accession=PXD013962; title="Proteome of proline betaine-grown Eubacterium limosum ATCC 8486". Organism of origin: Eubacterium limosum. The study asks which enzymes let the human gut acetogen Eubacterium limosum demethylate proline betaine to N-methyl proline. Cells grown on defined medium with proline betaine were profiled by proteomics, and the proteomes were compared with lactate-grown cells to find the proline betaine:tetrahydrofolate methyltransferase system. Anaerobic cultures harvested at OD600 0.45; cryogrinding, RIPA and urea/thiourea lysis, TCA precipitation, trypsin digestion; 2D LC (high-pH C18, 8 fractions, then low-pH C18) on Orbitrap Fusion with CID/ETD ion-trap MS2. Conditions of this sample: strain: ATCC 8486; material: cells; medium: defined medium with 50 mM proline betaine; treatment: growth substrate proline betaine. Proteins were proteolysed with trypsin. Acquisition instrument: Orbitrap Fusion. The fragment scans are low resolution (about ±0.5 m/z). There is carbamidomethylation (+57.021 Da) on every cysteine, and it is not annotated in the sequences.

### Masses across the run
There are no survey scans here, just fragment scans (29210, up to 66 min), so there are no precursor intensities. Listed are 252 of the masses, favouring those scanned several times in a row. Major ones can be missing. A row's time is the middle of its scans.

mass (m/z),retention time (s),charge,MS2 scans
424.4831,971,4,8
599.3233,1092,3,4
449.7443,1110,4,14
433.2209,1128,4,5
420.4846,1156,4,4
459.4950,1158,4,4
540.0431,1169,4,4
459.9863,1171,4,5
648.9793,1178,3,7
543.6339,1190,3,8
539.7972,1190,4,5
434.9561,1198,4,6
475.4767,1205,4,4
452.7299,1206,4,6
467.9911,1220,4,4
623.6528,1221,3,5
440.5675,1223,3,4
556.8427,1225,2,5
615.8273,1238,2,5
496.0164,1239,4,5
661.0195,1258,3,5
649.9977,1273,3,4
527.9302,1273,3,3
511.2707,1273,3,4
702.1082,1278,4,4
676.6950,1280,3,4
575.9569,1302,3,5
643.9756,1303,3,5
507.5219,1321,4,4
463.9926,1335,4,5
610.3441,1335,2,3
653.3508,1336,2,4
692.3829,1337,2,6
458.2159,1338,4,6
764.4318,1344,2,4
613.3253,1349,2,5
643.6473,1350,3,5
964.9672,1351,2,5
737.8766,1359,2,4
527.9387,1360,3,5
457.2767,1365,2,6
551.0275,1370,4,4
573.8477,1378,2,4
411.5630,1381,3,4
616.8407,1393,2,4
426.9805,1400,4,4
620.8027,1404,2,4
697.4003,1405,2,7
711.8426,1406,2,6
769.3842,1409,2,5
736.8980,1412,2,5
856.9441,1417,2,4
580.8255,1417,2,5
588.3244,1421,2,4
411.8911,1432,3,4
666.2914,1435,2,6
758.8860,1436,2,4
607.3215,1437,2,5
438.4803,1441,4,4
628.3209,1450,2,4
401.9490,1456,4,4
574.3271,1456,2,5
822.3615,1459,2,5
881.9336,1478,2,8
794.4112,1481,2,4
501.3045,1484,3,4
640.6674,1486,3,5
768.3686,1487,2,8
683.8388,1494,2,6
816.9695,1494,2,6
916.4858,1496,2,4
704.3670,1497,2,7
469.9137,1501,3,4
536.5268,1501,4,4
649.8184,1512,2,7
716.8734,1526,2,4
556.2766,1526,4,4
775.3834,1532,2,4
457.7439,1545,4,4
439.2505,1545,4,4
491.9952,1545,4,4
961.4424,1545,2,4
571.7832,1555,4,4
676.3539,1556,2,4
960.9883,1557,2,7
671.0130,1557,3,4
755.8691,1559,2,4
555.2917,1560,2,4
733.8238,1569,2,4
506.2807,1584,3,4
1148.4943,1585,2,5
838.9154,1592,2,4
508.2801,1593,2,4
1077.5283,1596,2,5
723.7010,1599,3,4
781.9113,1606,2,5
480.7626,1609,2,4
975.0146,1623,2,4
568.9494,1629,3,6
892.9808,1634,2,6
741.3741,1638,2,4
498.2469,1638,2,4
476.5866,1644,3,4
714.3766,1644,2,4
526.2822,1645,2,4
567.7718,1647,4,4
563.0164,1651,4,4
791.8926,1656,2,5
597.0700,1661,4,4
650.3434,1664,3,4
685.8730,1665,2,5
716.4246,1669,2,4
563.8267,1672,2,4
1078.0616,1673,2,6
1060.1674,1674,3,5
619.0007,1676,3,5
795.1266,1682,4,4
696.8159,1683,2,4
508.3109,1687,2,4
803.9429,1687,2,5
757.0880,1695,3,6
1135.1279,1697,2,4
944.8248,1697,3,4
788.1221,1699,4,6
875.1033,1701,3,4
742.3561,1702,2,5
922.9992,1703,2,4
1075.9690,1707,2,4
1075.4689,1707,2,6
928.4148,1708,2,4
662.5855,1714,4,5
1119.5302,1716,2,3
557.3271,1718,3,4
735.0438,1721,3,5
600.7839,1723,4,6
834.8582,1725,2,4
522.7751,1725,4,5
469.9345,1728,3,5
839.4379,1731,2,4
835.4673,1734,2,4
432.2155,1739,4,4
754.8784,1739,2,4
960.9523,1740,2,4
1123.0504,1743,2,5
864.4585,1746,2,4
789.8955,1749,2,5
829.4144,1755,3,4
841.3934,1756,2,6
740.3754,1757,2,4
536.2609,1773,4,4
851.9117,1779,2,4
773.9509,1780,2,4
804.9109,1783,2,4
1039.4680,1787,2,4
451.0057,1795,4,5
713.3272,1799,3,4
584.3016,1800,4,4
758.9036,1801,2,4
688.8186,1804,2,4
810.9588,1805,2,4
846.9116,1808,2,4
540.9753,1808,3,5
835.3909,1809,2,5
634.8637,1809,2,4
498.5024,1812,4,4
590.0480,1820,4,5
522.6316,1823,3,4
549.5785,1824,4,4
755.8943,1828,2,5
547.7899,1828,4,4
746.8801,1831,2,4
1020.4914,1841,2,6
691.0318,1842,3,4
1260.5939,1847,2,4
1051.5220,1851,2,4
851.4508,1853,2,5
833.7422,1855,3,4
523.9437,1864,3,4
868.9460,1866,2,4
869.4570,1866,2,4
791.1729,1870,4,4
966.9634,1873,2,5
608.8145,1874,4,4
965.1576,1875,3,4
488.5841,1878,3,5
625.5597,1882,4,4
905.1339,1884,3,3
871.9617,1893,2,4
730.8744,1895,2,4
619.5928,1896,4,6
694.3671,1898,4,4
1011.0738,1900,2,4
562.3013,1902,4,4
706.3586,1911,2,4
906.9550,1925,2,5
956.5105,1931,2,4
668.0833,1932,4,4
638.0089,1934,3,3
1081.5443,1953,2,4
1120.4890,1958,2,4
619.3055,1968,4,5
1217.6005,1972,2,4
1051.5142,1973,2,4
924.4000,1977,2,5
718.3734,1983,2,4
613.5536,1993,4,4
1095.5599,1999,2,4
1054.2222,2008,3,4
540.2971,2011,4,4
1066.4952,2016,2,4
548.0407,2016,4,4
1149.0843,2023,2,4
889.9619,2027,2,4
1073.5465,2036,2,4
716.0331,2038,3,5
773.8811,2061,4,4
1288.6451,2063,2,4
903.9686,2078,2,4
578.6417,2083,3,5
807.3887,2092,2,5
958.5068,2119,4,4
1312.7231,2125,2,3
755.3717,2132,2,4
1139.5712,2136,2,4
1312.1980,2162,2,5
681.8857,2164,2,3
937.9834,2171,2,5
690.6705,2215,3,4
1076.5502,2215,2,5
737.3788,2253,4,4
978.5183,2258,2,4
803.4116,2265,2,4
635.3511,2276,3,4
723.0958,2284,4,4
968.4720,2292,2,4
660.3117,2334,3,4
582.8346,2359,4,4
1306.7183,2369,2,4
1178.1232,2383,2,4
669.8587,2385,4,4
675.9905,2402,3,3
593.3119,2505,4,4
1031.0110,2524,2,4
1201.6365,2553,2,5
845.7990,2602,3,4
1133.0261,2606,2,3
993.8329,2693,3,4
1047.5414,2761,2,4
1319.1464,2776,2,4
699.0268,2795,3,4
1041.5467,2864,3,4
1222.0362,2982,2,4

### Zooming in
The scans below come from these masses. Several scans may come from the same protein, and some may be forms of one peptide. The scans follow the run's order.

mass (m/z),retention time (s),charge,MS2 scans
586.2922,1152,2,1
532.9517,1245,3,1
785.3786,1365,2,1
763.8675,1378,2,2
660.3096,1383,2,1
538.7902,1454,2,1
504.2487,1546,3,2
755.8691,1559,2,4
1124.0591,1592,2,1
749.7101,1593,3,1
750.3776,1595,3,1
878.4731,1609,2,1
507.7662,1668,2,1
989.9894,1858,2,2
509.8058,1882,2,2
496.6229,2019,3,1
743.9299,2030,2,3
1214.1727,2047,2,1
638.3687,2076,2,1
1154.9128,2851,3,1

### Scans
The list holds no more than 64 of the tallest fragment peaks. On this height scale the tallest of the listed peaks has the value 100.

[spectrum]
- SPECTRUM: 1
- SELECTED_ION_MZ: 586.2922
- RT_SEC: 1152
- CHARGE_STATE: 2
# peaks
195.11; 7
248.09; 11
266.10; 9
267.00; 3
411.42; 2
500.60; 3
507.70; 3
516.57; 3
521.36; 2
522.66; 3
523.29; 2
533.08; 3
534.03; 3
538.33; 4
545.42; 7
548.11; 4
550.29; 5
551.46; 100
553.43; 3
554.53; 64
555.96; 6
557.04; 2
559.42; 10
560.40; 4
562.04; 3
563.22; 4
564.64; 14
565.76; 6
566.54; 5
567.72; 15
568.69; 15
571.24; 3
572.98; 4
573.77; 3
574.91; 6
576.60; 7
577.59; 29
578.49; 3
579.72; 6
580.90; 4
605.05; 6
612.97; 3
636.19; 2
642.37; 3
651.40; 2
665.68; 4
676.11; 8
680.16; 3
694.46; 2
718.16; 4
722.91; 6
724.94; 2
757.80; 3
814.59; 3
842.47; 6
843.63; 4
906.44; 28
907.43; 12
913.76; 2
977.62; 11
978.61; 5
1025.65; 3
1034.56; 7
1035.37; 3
Assignment: HGAPELSM[Oxidation]SVK, confident
Source protein: Aldehyde ferredoxin oxidoreductase (B2M23_16025, A0AAC9W3R8)
Peak labels: 195.11 -> b2; 248.09 -> b3-H2O; 266.10 -> b3; 550.29 -> y5-NH3; 577.59 -> prec-H2O 2+; 906.44 -> y8; 907.43 -> y8 isotope; 977.62 -> y9; 978.61 -> y9 isotope; 1034.56 -> y10; 1035.37 -> y10 isotope

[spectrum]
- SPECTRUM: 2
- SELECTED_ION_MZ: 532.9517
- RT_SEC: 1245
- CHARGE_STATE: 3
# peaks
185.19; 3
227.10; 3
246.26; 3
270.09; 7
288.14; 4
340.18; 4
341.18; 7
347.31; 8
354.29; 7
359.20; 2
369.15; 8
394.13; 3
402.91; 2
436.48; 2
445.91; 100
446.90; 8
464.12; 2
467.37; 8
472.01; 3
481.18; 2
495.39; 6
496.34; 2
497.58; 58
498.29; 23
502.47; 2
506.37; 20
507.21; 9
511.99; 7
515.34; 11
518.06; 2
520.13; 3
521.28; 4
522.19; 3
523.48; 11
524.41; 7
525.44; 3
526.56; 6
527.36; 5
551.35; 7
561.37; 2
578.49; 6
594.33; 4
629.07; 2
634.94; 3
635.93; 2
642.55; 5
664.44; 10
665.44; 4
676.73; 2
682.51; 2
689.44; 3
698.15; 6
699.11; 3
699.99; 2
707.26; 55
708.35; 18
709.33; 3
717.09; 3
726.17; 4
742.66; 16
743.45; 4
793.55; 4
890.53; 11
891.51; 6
Assignment: LAEKHGAPELSMSVK, confident
Source protein: Aldehyde ferredoxin oxidoreductase (B2M23_16025, A0AAC9W3R8)
Peak labels: 185.19 -> b2; 246.26 -> y2; 354.29 -> b7 2+; 445.91 -> y8 2+; 551.35 -> y5; 578.49 -> y11 2+; 642.55 -> y12 2+; 664.44 -> y6; 665.44 -> y6 isotope; 707.26 -> y13 2+ or b7; 742.66 -> y14 2+; 793.55 -> y7; 890.53 -> y8; 891.51 -> y8 isotope

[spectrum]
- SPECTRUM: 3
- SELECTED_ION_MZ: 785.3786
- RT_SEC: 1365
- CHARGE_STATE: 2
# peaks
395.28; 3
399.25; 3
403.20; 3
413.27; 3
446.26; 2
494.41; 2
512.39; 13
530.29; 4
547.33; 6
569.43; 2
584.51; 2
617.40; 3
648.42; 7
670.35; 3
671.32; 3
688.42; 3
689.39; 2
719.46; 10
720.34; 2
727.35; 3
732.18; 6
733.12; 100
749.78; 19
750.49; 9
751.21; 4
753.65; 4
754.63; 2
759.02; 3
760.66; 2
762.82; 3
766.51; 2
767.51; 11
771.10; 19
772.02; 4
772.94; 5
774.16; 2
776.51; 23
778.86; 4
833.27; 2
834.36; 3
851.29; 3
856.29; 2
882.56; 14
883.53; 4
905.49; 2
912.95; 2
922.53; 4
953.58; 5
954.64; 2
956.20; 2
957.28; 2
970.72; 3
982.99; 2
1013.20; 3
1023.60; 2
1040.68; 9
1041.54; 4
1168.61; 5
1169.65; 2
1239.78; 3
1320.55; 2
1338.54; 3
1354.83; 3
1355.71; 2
Assignment: NTDAQSAYATTTLGR, confident
Source protein: Carboxylic ester hydrolase (B2M23_01430, A0AAC9QRB8)
Peak labels: 446.26 -> y4; 530.29 -> b5; 547.33 -> y5; 617.40 -> b6; 648.42 -> y6; 670.35 -> b7-H2O; 688.42 -> b7; 719.46 -> y7; 720.34 -> y7 isotope; 776.51 -> prec-H2O 2+; 834.36 -> b8-NH3; 882.56 -> y8; 883.53 -> y8 isotope; 905.49 -> b9-NH3; 922.53 -> b9; 953.58 -> y9; 954.64 -> y9 isotope; 1040.68 -> y10; 1041.54 -> y10 isotope; 1168.61 -> y11; 1169.65 -> y11 isotope; 1239.78 -> y12; 1354.83 -> y13; 1355.71 -> y13 isotope

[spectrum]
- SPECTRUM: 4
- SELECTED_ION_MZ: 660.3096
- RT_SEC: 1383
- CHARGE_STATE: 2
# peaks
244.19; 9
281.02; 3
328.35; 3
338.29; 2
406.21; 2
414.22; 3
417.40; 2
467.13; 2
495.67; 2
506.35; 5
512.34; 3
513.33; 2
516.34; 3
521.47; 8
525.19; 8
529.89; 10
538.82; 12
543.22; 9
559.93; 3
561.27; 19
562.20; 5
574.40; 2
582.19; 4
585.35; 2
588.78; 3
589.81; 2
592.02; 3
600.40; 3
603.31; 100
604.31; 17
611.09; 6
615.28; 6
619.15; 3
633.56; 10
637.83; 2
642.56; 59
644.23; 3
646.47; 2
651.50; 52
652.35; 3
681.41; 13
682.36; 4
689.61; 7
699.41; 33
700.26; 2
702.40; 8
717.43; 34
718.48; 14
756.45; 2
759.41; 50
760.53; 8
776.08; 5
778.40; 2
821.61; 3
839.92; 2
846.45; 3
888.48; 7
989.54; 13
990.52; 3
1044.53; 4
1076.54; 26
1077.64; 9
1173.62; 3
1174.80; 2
Assignment: GWSTEGVPTEEK, confident
Source protein: Aldehyde ferredoxin oxidoreductase (B2M23_16025, A0AAC9W3R8)
Peak labels: 244.19 -> b2; 414.22 -> b4-H2O; 506.35 -> y4; 529.89 -> y10-H2O 2+; 538.82 -> y10 2+; 543.22 -> b5-H2O; 561.27 -> b5; 562.20 -> b5 isotope; 585.35 -> y5-H2O; 600.40 -> b6-H2O; 603.31 -> y5; 604.31 -> y5 isotope; 651.50 -> prec-H2O 2+; 699.41 -> b7-H2O; 700.26 -> b7-H2O isotope; 702.40 -> y6; 717.43 -> b7; 718.48 -> b7 isotope; 759.41 -> y7; 760.53 -> y7 isotope; 888.48 -> y8; 989.54 -> y9; 990.52 -> y9 isotope; 1044.53 -> b10; 1076.54 -> y10; 1077.64 -> y10 isotope; 1173.62 -> b11; 1174.80 -> b11 isotope

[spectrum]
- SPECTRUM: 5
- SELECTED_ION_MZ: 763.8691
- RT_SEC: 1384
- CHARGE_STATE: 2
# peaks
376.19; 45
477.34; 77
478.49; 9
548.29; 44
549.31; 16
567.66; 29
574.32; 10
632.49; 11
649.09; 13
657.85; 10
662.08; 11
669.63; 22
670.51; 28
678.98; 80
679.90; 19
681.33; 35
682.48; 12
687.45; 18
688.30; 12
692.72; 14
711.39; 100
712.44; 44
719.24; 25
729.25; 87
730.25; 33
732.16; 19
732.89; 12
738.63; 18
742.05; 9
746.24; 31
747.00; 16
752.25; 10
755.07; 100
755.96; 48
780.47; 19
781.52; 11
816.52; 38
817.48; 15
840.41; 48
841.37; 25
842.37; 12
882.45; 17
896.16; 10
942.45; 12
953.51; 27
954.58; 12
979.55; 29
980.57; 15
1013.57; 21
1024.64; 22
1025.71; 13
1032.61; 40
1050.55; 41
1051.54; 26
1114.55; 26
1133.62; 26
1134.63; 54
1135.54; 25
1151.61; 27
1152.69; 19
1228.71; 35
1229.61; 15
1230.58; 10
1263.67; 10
Assignment: AVQGM[Oxidation]ALEYATSNR, confident
Source protein: Aldehyde ferredoxin oxidoreductase (B2M23_16025, A0AAC9W3R8)
Peak labels: 376.19 -> y3; 477.34 -> y4; 478.49 -> y4 isotope; 548.29 -> y5; 549.31 -> y5 isotope; 574.32 -> b6; 678.98 -> y12 2+; 687.45 -> b7; 711.39 -> y6; 712.44 -> y6 isotope; 755.07 -> prec-H2O 2+; 816.52 -> b8; 817.48 -> b8 isotope; 840.41 -> y7; 841.37 -> y7 isotope; 953.51 -> y8; 954.58 -> y8 isotope; 979.55 -> b9; 980.57 -> b9 isotope; 1024.64 -> y9; 1025.71 -> y9 isotope; 1050.55 -> b10; 1051.54 -> b10 isotope; 1133.62 -> b11-H2O; 1151.61 -> b11; 1152.69 -> b11 isotope; 1228.71 -> y11; 1229.61 -> y11 isotope

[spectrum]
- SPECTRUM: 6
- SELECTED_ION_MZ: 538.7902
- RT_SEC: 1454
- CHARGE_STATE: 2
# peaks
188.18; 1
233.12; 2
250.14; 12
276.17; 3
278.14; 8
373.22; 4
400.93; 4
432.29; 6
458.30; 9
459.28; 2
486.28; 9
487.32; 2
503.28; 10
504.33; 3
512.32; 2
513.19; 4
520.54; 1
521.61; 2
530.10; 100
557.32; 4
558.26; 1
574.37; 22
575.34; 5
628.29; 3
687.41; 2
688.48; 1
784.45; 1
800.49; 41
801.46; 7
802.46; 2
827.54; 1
Assignment: QFNIAAGVEK, confident
Source protein: Aldehyde ferredoxin oxidoreductase (B2M23_16025, A0AAC9W3R8)
Peak labels: 373.22 -> b3-NH3; 432.29 -> y4; 486.28 -> b4-NH3; 487.32 -> b4-NH3 isotope; 503.28 -> b4 or y5; 530.10 -> prec-H2O 2+; 574.37 -> y6 or b5; 628.29 -> b6-NH3; 687.41 -> y7; 688.48 -> y7 isotope

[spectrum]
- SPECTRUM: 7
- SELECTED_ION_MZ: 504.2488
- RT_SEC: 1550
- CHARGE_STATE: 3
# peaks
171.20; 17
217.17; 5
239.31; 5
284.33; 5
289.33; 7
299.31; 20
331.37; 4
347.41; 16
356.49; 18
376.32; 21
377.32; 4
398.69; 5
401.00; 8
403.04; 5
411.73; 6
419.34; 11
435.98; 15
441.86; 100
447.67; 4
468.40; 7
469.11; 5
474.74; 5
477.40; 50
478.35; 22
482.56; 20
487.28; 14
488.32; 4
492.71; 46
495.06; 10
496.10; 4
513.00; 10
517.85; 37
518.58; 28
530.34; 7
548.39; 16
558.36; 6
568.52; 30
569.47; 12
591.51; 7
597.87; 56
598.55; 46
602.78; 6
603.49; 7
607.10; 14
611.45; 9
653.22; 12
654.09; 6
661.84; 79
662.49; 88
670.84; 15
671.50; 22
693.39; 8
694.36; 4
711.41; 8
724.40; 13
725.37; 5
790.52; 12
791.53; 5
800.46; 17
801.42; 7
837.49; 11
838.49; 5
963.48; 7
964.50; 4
Compared with scan 5, the neutral mass is about 16.00 Da lighter. The peaks in common include scan 5's y3, y4 and y5. Shifted by that mass, divided by the ion's charge: that scan's b6 to 558.36, b7 to 671.50, b8 to 800.46, b9 to 963.48, y12 2+ to 670.84.
Assignment: AVQGMALEYATSNR, confident
Source protein: Aldehyde ferredoxin oxidoreductase (B2M23_16025, A0AAC9W3R8)
Peak labels: 171.20 -> b2; 239.31 -> y4 2+; 289.33 -> y2; 299.31 -> b3; 356.49 -> y6 2+ or b4; 376.32 -> y3; 377.32 -> y3 isotope; 401.00 -> b8 2+; 468.40 -> y8-H2O 2+; 477.40 -> y4; 482.56 -> b9 2+; 487.28 -> b5; 488.32 -> b5 isotope; 513.00 -> y9 2+; 517.85 -> b10 2+; 548.39 -> y5; 558.36 -> b6; 568.52 -> b11 2+; 597.87 -> y11-H2O 2+; 607.10 -> y11 2+; 670.84 -> y12 2+; 671.50 -> b7; 693.39 -> y6-H2O; 694.36 -> y6-H2O isotope; 800.46 -> b8; 801.42 -> b8 isotope; 963.48 -> b9; 964.50 -> b9 isotope

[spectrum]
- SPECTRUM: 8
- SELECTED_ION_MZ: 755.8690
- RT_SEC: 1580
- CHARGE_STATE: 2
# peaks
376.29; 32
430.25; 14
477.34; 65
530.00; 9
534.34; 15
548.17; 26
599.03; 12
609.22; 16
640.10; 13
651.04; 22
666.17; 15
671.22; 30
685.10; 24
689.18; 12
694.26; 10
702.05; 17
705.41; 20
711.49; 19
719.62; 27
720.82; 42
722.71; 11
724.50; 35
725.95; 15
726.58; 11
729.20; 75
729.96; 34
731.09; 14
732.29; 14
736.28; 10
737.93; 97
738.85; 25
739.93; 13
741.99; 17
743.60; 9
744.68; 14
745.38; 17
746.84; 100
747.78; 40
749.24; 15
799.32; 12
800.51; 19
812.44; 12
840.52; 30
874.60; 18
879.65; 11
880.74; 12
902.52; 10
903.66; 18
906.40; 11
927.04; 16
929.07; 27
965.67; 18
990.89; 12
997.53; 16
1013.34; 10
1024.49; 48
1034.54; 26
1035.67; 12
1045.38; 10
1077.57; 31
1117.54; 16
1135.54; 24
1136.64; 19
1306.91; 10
Same neutral mass as scan 7, in a different charge state. Recurring here: scan 7's b8, y3, y4 and y5.
Assignment: AVQGMALEYATSNR, confident
Source protein: Aldehyde ferredoxin oxidoreductase (B2M23_16025, A0AAC9W3R8)
Peak labels: 376.29 -> y3; 477.34 -> y4; 548.17 -> y5; 671.22 -> b7 or y12 2+; 711.49 -> y6; 720.82 -> y13 2+; 746.84 -> prec-H2O 2+; 800.51 -> b8; 840.52 -> y7; 1024.49 -> y9; 1034.54 -> b10; 1035.67 -> b10 isotope; 1117.54 -> b11-H2O; 1135.54 -> b11; 1136.64 -> b11 isotope

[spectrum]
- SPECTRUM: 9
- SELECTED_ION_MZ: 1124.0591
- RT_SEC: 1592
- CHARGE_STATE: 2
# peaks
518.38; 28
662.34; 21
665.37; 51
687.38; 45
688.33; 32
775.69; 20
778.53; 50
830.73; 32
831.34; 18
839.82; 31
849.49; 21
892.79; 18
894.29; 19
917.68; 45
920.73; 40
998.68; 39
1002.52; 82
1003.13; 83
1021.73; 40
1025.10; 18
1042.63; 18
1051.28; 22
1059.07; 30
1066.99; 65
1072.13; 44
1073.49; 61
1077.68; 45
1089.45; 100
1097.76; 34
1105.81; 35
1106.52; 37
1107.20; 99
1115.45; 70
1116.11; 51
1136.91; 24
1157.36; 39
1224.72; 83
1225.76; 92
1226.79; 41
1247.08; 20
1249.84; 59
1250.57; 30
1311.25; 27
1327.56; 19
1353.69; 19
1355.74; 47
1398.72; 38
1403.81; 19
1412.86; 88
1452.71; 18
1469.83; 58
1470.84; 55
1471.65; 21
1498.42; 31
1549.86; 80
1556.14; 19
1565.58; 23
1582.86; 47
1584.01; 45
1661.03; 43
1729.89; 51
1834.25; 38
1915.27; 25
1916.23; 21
Assignment: NEGIGVQHYNSQAALFGQSVK, confident
Source protein: Glycerol-3-phosphate dehydrogenase (B2M23_10870, A0AAC9QUM0)
Peak labels: 518.38 -> y5; 665.37 -> y6; 775.69 -> y14 2+; 778.53 -> y7; 839.82 -> y15 2+; 849.49 -> y8; 894.29 -> b17 2+; 917.68 -> y17 2+; 920.73 -> y9; 998.68 -> b9; 1002.52 -> y19 2+; 1051.28 -> b20 2+; 1115.45 -> prec-H2O 2+; 1249.84 -> y12; 1327.56 -> b12; 1398.72 -> b13; 1412.86 -> y13; 1452.71 -> b14-NH3; 1469.83 -> b14; 1470.84 -> b14 isotope; 1549.86 -> y14; 1582.86 -> b15; 1584.01 -> b15 isotope; 1729.89 -> b16

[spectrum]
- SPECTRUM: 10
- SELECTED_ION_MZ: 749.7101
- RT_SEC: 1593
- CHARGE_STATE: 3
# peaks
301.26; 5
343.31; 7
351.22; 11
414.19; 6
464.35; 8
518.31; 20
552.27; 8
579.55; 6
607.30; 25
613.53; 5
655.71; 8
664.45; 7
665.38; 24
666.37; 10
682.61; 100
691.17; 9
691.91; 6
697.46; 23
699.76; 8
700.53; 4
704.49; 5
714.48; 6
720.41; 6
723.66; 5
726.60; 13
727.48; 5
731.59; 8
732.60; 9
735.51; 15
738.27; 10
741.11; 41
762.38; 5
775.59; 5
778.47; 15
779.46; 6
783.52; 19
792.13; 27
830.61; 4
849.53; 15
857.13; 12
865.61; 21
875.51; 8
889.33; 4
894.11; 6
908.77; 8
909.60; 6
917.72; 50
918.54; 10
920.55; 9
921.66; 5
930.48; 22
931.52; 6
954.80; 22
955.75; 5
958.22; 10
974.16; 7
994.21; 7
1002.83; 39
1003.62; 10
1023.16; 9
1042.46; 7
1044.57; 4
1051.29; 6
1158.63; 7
The same neutral mass as scan 9, at another charge and at about the same time. The peaks in common include scan 9's y5, y6, y7, y8, y9, y14 2+, y17 2+ and y19 2+.
Assignment: NEGIGVQHYNSQAALFGQSVK, confident
Source protein: Glycerol-3-phosphate dehydrogenase (B2M23_10870, A0AAC9QUM0)
Peak labels: 301.26 -> b3; 414.19 -> b4; 518.31 -> y5; 552.27 -> b6-H2O; 664.45 -> b12 2+; 665.38 -> y6; 666.37 -> y6 isotope; 699.76 -> b13 2+; 726.60 -> b14-H2O 2+; 735.51 -> b14 2+; 775.59 -> y14 2+; 778.47 -> y7; 779.46 -> y7 isotope; 792.13 -> b15 2+; 849.53 -> y8; 865.61 -> b16 2+; 894.11 -> b17 2+; 917.72 -> y17 2+; 920.55 -> y9; 921.66 -> y9 isotope; 958.22 -> b18 2+; 974.16 -> y18 2+; 1002.83 -> y19 2+; 1051.29 -> b20 2+

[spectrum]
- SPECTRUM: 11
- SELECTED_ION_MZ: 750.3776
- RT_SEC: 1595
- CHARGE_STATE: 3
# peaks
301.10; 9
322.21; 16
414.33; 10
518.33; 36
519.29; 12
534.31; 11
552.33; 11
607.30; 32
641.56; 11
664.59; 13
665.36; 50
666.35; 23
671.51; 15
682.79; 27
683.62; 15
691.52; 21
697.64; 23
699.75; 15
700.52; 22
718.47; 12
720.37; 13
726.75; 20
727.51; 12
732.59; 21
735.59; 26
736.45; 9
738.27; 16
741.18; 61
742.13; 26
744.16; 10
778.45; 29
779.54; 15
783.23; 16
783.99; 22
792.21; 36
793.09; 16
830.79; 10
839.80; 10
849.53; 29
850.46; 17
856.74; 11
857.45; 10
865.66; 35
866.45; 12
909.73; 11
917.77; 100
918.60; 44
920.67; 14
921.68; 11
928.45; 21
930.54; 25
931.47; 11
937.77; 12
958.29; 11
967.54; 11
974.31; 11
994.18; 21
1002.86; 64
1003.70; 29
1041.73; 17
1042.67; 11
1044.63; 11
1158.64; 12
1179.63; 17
Assignment: NEGIGVQHYNSQAALFGQSVK with an M+2 precursor, fairly confident
Source protein: Glycerol-3-phosphate dehydrogenase (B2M23_10870, A0AAC9QUM0)
Peak labels: 301.10 -> b3; 414.33 -> b4; 518.33 -> y5; 519.29 -> y5 isotope; 552.33 -> b6-H2O; 664.59 -> b12 2+; 665.36 -> y6; 666.35 -> y6 isotope; 699.75 -> b13 2+; 735.59 -> b14 2+; 778.45 -> y7; 779.54 -> y7 isotope; 792.21 -> b15 2+; 839.80 -> y15 2+; 849.53 -> y8; 850.46 -> y8 isotope; 865.66 -> b16 2+; 917.77 -> y17 2+; 920.67 -> y9; 958.29 -> b18 2+; 974.31 -> y18 2+; 1002.86 -> y19 2+

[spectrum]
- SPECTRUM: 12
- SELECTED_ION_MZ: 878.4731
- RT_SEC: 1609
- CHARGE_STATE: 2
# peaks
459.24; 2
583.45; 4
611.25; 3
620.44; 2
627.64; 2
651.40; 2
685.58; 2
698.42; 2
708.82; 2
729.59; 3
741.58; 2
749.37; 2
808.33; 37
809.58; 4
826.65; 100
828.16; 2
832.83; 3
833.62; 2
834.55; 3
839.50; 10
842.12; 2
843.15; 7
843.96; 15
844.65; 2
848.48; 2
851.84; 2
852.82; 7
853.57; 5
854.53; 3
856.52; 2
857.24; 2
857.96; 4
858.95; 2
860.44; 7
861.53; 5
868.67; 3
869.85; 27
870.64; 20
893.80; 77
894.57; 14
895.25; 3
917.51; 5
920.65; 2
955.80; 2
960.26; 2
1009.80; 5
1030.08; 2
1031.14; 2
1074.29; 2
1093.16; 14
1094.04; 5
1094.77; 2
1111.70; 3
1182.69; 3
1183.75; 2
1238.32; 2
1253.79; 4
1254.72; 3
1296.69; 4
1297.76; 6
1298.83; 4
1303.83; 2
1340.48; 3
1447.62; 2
Assignment: QFNIAAGVEKDTLPPR, fairly confident
Source protein: Aldehyde ferredoxin oxidoreductase (B2M23_16025, A0AAC9W3R8)
Peak labels: 583.45 -> y5; 698.42 -> y6; 809.58 -> y7-NH3; 826.65 -> y7; 869.85 -> prec-H2O 2+; 1111.70 -> y10; 1182.69 -> y11; 1183.75 -> y11 isotope; 1253.79 -> y12; 1254.72 -> y12 isotope

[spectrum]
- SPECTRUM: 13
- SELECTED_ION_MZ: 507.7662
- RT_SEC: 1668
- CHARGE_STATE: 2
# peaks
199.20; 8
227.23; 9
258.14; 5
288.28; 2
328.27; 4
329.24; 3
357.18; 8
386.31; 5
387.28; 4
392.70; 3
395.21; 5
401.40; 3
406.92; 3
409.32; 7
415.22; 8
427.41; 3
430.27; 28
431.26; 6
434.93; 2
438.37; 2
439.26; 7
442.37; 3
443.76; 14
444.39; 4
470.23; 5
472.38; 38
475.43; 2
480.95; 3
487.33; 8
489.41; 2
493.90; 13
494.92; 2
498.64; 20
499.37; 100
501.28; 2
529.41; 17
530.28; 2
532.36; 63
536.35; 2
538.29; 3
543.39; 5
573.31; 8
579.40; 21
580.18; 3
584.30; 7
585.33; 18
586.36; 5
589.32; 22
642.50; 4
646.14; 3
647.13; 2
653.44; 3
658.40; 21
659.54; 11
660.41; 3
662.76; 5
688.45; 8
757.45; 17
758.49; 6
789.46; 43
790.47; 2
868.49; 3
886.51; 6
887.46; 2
Assignment: GAEVDIPWK, confident
Source protein: Glycerol-3-phosphate dehydrogenase (B2M23_10870, A0AAC9QUM0)
Peak labels: 258.14 -> b3; 357.18 -> b4; 430.27 -> y3; 431.26 -> y3 isotope; 443.76 -> y7 2+; 472.38 -> b5; 498.64 -> prec-H2O 2+; 543.39 -> y4; 585.33 -> b6; 586.36 -> b6 isotope; 658.40 -> y5; 659.54 -> y5 isotope; 757.45 -> y6; 758.49 -> y6 isotope; 886.51 -> y7; 887.46 -> y7 isotope

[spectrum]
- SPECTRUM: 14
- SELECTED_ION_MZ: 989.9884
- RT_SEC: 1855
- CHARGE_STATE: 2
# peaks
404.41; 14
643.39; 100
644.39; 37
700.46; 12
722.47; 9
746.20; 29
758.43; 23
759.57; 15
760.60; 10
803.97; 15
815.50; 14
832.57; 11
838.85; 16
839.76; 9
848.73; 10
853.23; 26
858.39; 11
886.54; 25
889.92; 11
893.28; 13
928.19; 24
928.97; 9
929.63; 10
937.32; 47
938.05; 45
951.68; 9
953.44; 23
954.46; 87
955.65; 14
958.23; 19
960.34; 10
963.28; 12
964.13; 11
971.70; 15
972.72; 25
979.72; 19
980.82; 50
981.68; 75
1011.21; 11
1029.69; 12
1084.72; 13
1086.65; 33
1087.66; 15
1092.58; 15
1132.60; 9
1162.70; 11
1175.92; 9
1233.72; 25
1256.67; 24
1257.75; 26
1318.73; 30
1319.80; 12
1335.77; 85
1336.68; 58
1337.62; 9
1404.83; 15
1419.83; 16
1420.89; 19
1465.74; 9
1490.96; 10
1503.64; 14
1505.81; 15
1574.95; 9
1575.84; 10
Assignment: AEDGTTGNFGTLDQIQALK, confident
Source protein: Carboxylic ester hydrolase (B2M23_01430, A0AAC9QRB8)
Peak labels: 700.46 -> y6; 746.20 -> b8; 803.97 -> y15 2+; 815.50 -> y7; 832.57 -> y16 2+; 889.92 -> y17 2+; 893.28 -> b9; 954.46 -> y18 2+; 980.82 -> prec-H2O 2+; 1029.69 -> y9; 1086.65 -> y10; 1087.66 -> y10 isotope; 1233.72 -> y11; 1404.83 -> y13; 1503.64 -> b15-NH3; 1505.81 -> y14

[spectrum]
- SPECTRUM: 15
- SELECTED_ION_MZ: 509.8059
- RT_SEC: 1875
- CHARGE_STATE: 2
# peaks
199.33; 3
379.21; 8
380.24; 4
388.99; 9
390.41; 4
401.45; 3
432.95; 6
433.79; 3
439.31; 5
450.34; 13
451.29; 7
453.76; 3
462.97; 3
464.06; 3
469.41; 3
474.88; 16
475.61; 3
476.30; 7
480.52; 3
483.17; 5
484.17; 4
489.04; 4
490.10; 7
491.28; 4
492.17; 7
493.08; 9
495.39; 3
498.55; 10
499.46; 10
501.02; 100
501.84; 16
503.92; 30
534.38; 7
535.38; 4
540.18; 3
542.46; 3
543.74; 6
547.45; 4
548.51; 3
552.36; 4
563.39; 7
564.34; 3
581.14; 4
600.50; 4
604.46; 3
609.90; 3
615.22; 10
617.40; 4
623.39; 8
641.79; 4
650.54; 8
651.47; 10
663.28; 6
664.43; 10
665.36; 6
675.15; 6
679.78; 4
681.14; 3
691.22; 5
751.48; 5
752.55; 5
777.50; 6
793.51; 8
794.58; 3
Assignment: QLLTLAGFR, confident
Source protein: Carboxylic ester hydrolase (B2M23_01430, A0AAC9QRB8)
Peak labels: 379.21 -> y3; 439.31 -> b4-NH3; 450.34 -> y4; 501.02 -> prec-H2O 2+; 552.36 -> b5-NH3; 563.39 -> y5; 623.39 -> b6-NH3; 664.43 -> y6; 777.50 -> y7

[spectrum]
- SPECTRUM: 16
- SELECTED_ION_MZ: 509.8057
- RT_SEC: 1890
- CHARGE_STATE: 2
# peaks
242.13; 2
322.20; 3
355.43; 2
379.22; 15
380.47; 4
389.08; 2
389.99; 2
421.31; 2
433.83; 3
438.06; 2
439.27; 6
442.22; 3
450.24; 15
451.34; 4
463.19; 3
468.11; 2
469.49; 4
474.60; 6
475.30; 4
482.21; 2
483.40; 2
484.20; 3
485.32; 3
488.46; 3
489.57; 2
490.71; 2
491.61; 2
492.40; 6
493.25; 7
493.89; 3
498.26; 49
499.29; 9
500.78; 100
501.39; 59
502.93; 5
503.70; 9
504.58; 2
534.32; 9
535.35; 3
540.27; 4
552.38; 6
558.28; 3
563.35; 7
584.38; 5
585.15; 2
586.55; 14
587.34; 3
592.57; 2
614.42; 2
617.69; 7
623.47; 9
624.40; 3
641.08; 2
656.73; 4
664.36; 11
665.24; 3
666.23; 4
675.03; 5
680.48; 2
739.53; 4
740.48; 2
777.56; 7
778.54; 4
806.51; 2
Same precursor as scan 15 and at about the same time. The peaks in common include that scan's y3, y4, y5, y6 and y7.
Assignment: QLLTLAGFR, confident
Source protein: Carboxylic ester hydrolase (B2M23_01430, A0AAC9QRB8)
Peak labels: 242.13 -> b2; 322.20 -> y2; 379.22 -> y3; 439.27 -> b4-NH3; 450.24 -> y4; 451.34 -> y4 isotope; 500.78 -> prec-H2O 2+; 552.38 -> b5-NH3; 563.35 -> y5; 623.47 -> b6-NH3; 624.40 -> b6-NH3 isotope; 664.36 -> y6; 665.24 -> y6 isotope; 680.48 -> b7-NH3; 777.56 -> y7; 778.54 -> y7 isotope

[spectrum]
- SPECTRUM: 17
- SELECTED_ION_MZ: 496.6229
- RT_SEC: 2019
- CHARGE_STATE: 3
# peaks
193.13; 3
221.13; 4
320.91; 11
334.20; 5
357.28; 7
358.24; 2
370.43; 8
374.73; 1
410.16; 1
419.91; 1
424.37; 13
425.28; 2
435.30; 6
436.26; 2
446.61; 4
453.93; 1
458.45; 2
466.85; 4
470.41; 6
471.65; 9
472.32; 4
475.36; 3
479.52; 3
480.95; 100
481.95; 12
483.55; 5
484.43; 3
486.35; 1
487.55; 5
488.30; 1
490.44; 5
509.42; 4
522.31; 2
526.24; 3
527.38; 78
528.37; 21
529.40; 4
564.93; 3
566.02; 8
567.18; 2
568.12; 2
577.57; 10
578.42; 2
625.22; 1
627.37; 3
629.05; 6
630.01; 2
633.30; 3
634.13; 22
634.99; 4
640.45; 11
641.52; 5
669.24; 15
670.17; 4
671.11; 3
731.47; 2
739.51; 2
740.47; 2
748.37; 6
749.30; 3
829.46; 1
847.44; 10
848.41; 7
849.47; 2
Assignment: GYLTSPEVLGIPLK with an M+1 precursor, confident
Source protein: Aldehyde ferredoxin oxidoreductase (B2M23_16025, A0AAC9W3R8)
Peak labels: 193.13 -> a2; 221.13 -> b2; 320.91 -> y6 2+; 334.20 -> b3; 357.28 -> y3; 358.24 -> y3 isotope; 370.43 -> y7 2+; 424.37 -> b8 2+; 470.41 -> y4; 480.95 -> b9 2+; 483.55 -> y9 2+; 527.38 -> y5; 528.37 -> y5 isotope; 566.02 -> b11 2+; 577.57 -> y11 2+; 634.13 -> y12 2+; 640.45 -> y6; 641.52 -> y6 isotope; 739.51 -> y7; 748.37 -> b7; 749.30 -> b7 isotope; 847.44 -> b8; 848.41 -> b8 isotope

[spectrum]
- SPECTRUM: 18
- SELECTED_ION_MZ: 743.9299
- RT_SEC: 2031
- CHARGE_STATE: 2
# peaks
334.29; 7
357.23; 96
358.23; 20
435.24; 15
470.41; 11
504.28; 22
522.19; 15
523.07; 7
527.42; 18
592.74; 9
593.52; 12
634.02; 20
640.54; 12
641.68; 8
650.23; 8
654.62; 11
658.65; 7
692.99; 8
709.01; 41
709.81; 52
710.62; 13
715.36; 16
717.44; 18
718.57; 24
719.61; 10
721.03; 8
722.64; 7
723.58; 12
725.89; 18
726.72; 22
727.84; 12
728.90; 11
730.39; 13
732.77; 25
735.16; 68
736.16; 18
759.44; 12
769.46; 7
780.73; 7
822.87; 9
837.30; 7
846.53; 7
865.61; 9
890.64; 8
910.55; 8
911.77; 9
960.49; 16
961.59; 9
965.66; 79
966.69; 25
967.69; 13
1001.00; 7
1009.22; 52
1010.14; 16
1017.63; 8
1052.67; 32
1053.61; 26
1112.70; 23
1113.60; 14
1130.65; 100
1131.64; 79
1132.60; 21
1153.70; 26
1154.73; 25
Assignment: GYLTSPEVLGIPLK, confident
Source protein: Aldehyde ferredoxin oxidoreductase (B2M23_16025, A0AAC9W3R8)
Peak labels: 334.29 -> b3; 357.23 -> y3; 358.23 -> y3 isotope; 435.24 -> b4; 470.41 -> y4; 504.28 -> b5-H2O; 522.19 -> b5; 527.42 -> y5; 634.02 -> y12 2+; 640.54 -> y6; 722.64 -> y7-NH3; 730.39 -> b7-H2O; 735.16 -> prec-H2O 2+; 960.49 -> b9; 961.59 -> b9 isotope; 965.66 -> y9; 966.69 -> y9 isotope; 1017.63 -> b10; 1052.67 -> y10; 1053.61 -> y10 isotope; 1112.70 -> b11-H2O; 1113.60 -> b11-H2O isotope; 1130.65 -> b11; 1131.64 -> b11 isotope; 1153.70 -> y11

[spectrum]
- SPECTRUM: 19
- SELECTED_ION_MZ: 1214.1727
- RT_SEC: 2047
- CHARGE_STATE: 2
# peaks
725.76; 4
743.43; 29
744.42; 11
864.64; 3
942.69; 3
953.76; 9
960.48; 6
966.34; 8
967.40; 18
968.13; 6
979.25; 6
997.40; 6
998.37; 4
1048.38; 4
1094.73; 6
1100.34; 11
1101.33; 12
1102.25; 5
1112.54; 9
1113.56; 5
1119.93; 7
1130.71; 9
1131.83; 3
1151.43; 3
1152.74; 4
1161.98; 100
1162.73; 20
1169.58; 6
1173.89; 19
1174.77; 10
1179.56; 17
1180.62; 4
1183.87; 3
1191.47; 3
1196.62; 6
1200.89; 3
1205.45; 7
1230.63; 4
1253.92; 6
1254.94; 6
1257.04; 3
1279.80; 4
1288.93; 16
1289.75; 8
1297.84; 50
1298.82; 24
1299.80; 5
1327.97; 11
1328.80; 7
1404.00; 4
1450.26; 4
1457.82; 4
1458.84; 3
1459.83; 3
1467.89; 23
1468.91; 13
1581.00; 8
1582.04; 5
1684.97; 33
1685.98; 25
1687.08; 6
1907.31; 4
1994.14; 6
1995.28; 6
Against scan 18, the neutral mass is about 940.49 Da heavier. Recurring here: scan 18's b9 and b11. Shifted by that mass: that scan's y3 to 1297.84 (y12 here), y5 to 1467.89 (y14 here), y6 to 1581.00 (y15 here).
Assignment: GYLTSPEVLGIPLKTDPLVTEGK, fairly confident
Source protein: Aldehyde ferredoxin oxidoreductase (B2M23_16025, A0AAC9W3R8)
Peak labels: 743.43 -> y7; 744.42 -> y7 isotope; 953.76 -> y18 2+; 960.48 -> b9; 1112.54 -> b11-H2O or b21 2+; 1130.71 -> b11; 1131.83 -> b11 isotope; 1200.89 -> y11; 1279.80 -> y12-H2O; 1297.84 -> y12; 1298.82 -> y12 isotope; 1467.89 -> y14; 1468.91 -> b14; 1581.00 -> y15; 1582.04 -> y15 isotope; 1684.97 -> b16; 1685.98 -> b16 isotope; 1994.14 -> b19; 1995.28 -> b19 isotope

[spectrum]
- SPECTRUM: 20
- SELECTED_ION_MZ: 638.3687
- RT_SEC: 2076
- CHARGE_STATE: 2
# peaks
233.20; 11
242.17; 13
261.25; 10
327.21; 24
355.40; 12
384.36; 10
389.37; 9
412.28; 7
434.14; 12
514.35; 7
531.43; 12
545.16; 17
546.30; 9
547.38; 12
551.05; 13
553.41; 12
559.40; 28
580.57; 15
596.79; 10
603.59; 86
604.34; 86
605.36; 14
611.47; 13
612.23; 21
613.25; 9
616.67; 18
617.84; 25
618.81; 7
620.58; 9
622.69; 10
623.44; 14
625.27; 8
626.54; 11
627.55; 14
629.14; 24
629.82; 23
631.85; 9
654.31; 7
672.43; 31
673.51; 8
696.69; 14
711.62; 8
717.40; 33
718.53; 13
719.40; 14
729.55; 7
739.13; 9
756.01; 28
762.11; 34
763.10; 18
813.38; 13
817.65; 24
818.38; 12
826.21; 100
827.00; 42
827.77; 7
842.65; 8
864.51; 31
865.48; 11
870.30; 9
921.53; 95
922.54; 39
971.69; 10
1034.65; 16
Assignment: LGALGFLGLEASK, confident
Source protein: Carboxylic ester hydrolase (B2M23_01430, A0AAC9QRB8)
Peak labels: 242.17 -> b3; 327.21 -> a4; 355.40 -> b4; 384.36 -> a5; 412.28 -> b5; 434.14 -> y4; 547.38 -> y5; 553.41 -> y11 2+; 559.40 -> b6; 604.34 -> y6; 605.36 -> y6 isotope; 654.31 -> b7-H2O; 672.43 -> b7; 673.51 -> b7 isotope; 711.62 -> b8-H2O; 717.40 -> y7; 718.53 -> y7 isotope; 729.55 -> b8; 842.65 -> b9; 864.51 -> y8; 865.48 -> y8 isotope; 921.53 -> y9; 922.54 -> y9 isotope; 971.69 -> b10; 1034.65 -> y10

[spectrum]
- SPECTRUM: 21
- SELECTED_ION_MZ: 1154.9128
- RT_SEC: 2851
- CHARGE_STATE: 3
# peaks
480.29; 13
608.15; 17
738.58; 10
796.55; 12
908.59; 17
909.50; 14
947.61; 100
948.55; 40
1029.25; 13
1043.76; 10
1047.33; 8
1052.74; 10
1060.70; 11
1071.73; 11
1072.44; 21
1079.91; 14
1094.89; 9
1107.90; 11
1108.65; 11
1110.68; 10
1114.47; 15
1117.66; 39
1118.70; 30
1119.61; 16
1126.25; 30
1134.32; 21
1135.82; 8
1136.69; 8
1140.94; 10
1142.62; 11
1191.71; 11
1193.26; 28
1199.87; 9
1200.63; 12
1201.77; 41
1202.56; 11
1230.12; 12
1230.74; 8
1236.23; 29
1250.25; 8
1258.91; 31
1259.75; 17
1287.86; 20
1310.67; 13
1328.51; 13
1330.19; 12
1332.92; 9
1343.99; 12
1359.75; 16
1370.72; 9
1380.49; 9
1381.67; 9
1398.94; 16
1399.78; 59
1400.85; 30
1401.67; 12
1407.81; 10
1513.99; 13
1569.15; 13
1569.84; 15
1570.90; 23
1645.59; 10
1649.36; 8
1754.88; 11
Assignment: TFQDLTAAVDSSGICLFTTFGIGLPEIAAQYR, fairly confident
Source protein: Aldehyde ferredoxin oxidoreductase (B2M23_16025, A0AAC9W3R8)
Peak labels: 608.15 -> y5; 947.61 -> y8; 948.55 -> y8 isotope; 1029.25 -> y18 2+; 1060.70 -> y9; 1114.47 -> y20 2+; 1117.66 -> y10; 1118.70 -> y10 isotope; 1230.74 -> y11; 1258.91 -> y23 2+ or b24 2+; 1287.86 -> y12; 1343.99 -> y25 2+

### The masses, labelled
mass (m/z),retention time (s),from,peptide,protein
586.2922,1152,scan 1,HGAPELSM[Oxidation]SVK,Aldehyde ferredoxin oxidoreductase (A0AAC9W3R8)
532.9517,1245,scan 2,LAEKHGAPELSMSVK,Aldehyde ferredoxin oxidoreductase (A0AAC9W3R8)
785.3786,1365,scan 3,NTDAQSAYATTTLGR,Carboxylic ester hydrolase (A0AAC9QRB8)
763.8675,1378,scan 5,AVQGM[Oxidation]ALEYATSNR,Aldehyde ferredoxin oxidoreductase (A0AAC9W3R8)
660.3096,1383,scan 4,GWSTEGVPTEEK,Aldehyde ferredoxin oxidoreductase (A0AAC9W3R8)
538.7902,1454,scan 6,QFNIAAGVEK,Aldehyde ferredoxin oxidoreductase (A0AAC9W3R8)
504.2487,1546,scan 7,AVQGMALEYATSNR,Aldehyde ferredoxin oxidoreductase (A0AAC9W3R8)
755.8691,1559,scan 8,AVQGMALEYATSNR,Aldehyde ferredoxin oxidoreductase (A0AAC9W3R8)
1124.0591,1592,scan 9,NEGIGVQHYNSQAALFGQSVK,Glycerol-3-phosphate dehydrogenase (A0AAC9QUM0)
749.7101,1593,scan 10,NEGIGVQHYNSQAALFGQSVK,Glycerol-3-phosphate dehydrogenase (A0AAC9QUM0)
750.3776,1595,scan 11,NEGIGVQHYNSQAALFGQSVK with an M+2 precursor,Glycerol-3-phosphate dehydrogenase (A0AAC9QUM0)
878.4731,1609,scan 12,QFNIAAGVEKDTLPPR,Aldehyde ferredoxin oxidoreductase (A0AAC9W3R8)
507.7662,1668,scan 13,GAEVDIPWK,Glycerol-3-phosphate dehydrogenase (A0AAC9QUM0)
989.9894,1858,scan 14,AEDGTTGNFGTLDQIQALK,Carboxylic ester hydrolase (A0AAC9QRB8)
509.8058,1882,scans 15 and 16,QLLTLAGFR,Carboxylic ester hydrolase (A0AAC9QRB8)
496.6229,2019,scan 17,GYLTSPEVLGIPLK with an M+1 precursor,Aldehyde ferredoxin oxidoreductase (A0AAC9W3R8)
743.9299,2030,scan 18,GYLTSPEVLGIPLK,Aldehyde ferredoxin oxidoreductase (A0AAC9W3R8)
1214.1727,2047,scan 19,GYLTSPEVLGIPLKTDPLVTEGK,Aldehyde ferredoxin oxidoreductase (A0AAC9W3R8)
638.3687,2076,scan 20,LGALGFLGLEASK,Carboxylic ester hydrolase (A0AAC9QRB8)
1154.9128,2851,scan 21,TFQDLTAAVDSSGICLFTTFGIGLPEIAAQYR,Aldehyde ferredoxin oxidoreductase (A0AAC9W3R8)

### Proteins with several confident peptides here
- Scans 1, 2, 4, 5, 6, 7, 8, 12, 17, 18, 19 and 21: 9 peptides of Aldehyde ferredoxin oxidoreductase (B2M23_16025, A0AAC9W3R8). These scans cover residues 407-421, 432-445, 452-474, 480-511, 536-551 and 581-592 of its 598 residues.
- Scans 3, 14, 15, 16 and 20: 4 peptides of Carboxylic ester hydrolase (B2M23_01430, A0AAC9QRB8). These scans cover residues 32-46, 165-196 and 396-404 of its 529 residues.
- Scans 9, 10, 11 and 13: 2 peptides of Glycerol-3-phosphate dehydrogenase (B2M23_10870, A0AAC9QUM0). These scans cover residues 214-234 and 331-339 of its 346 residues.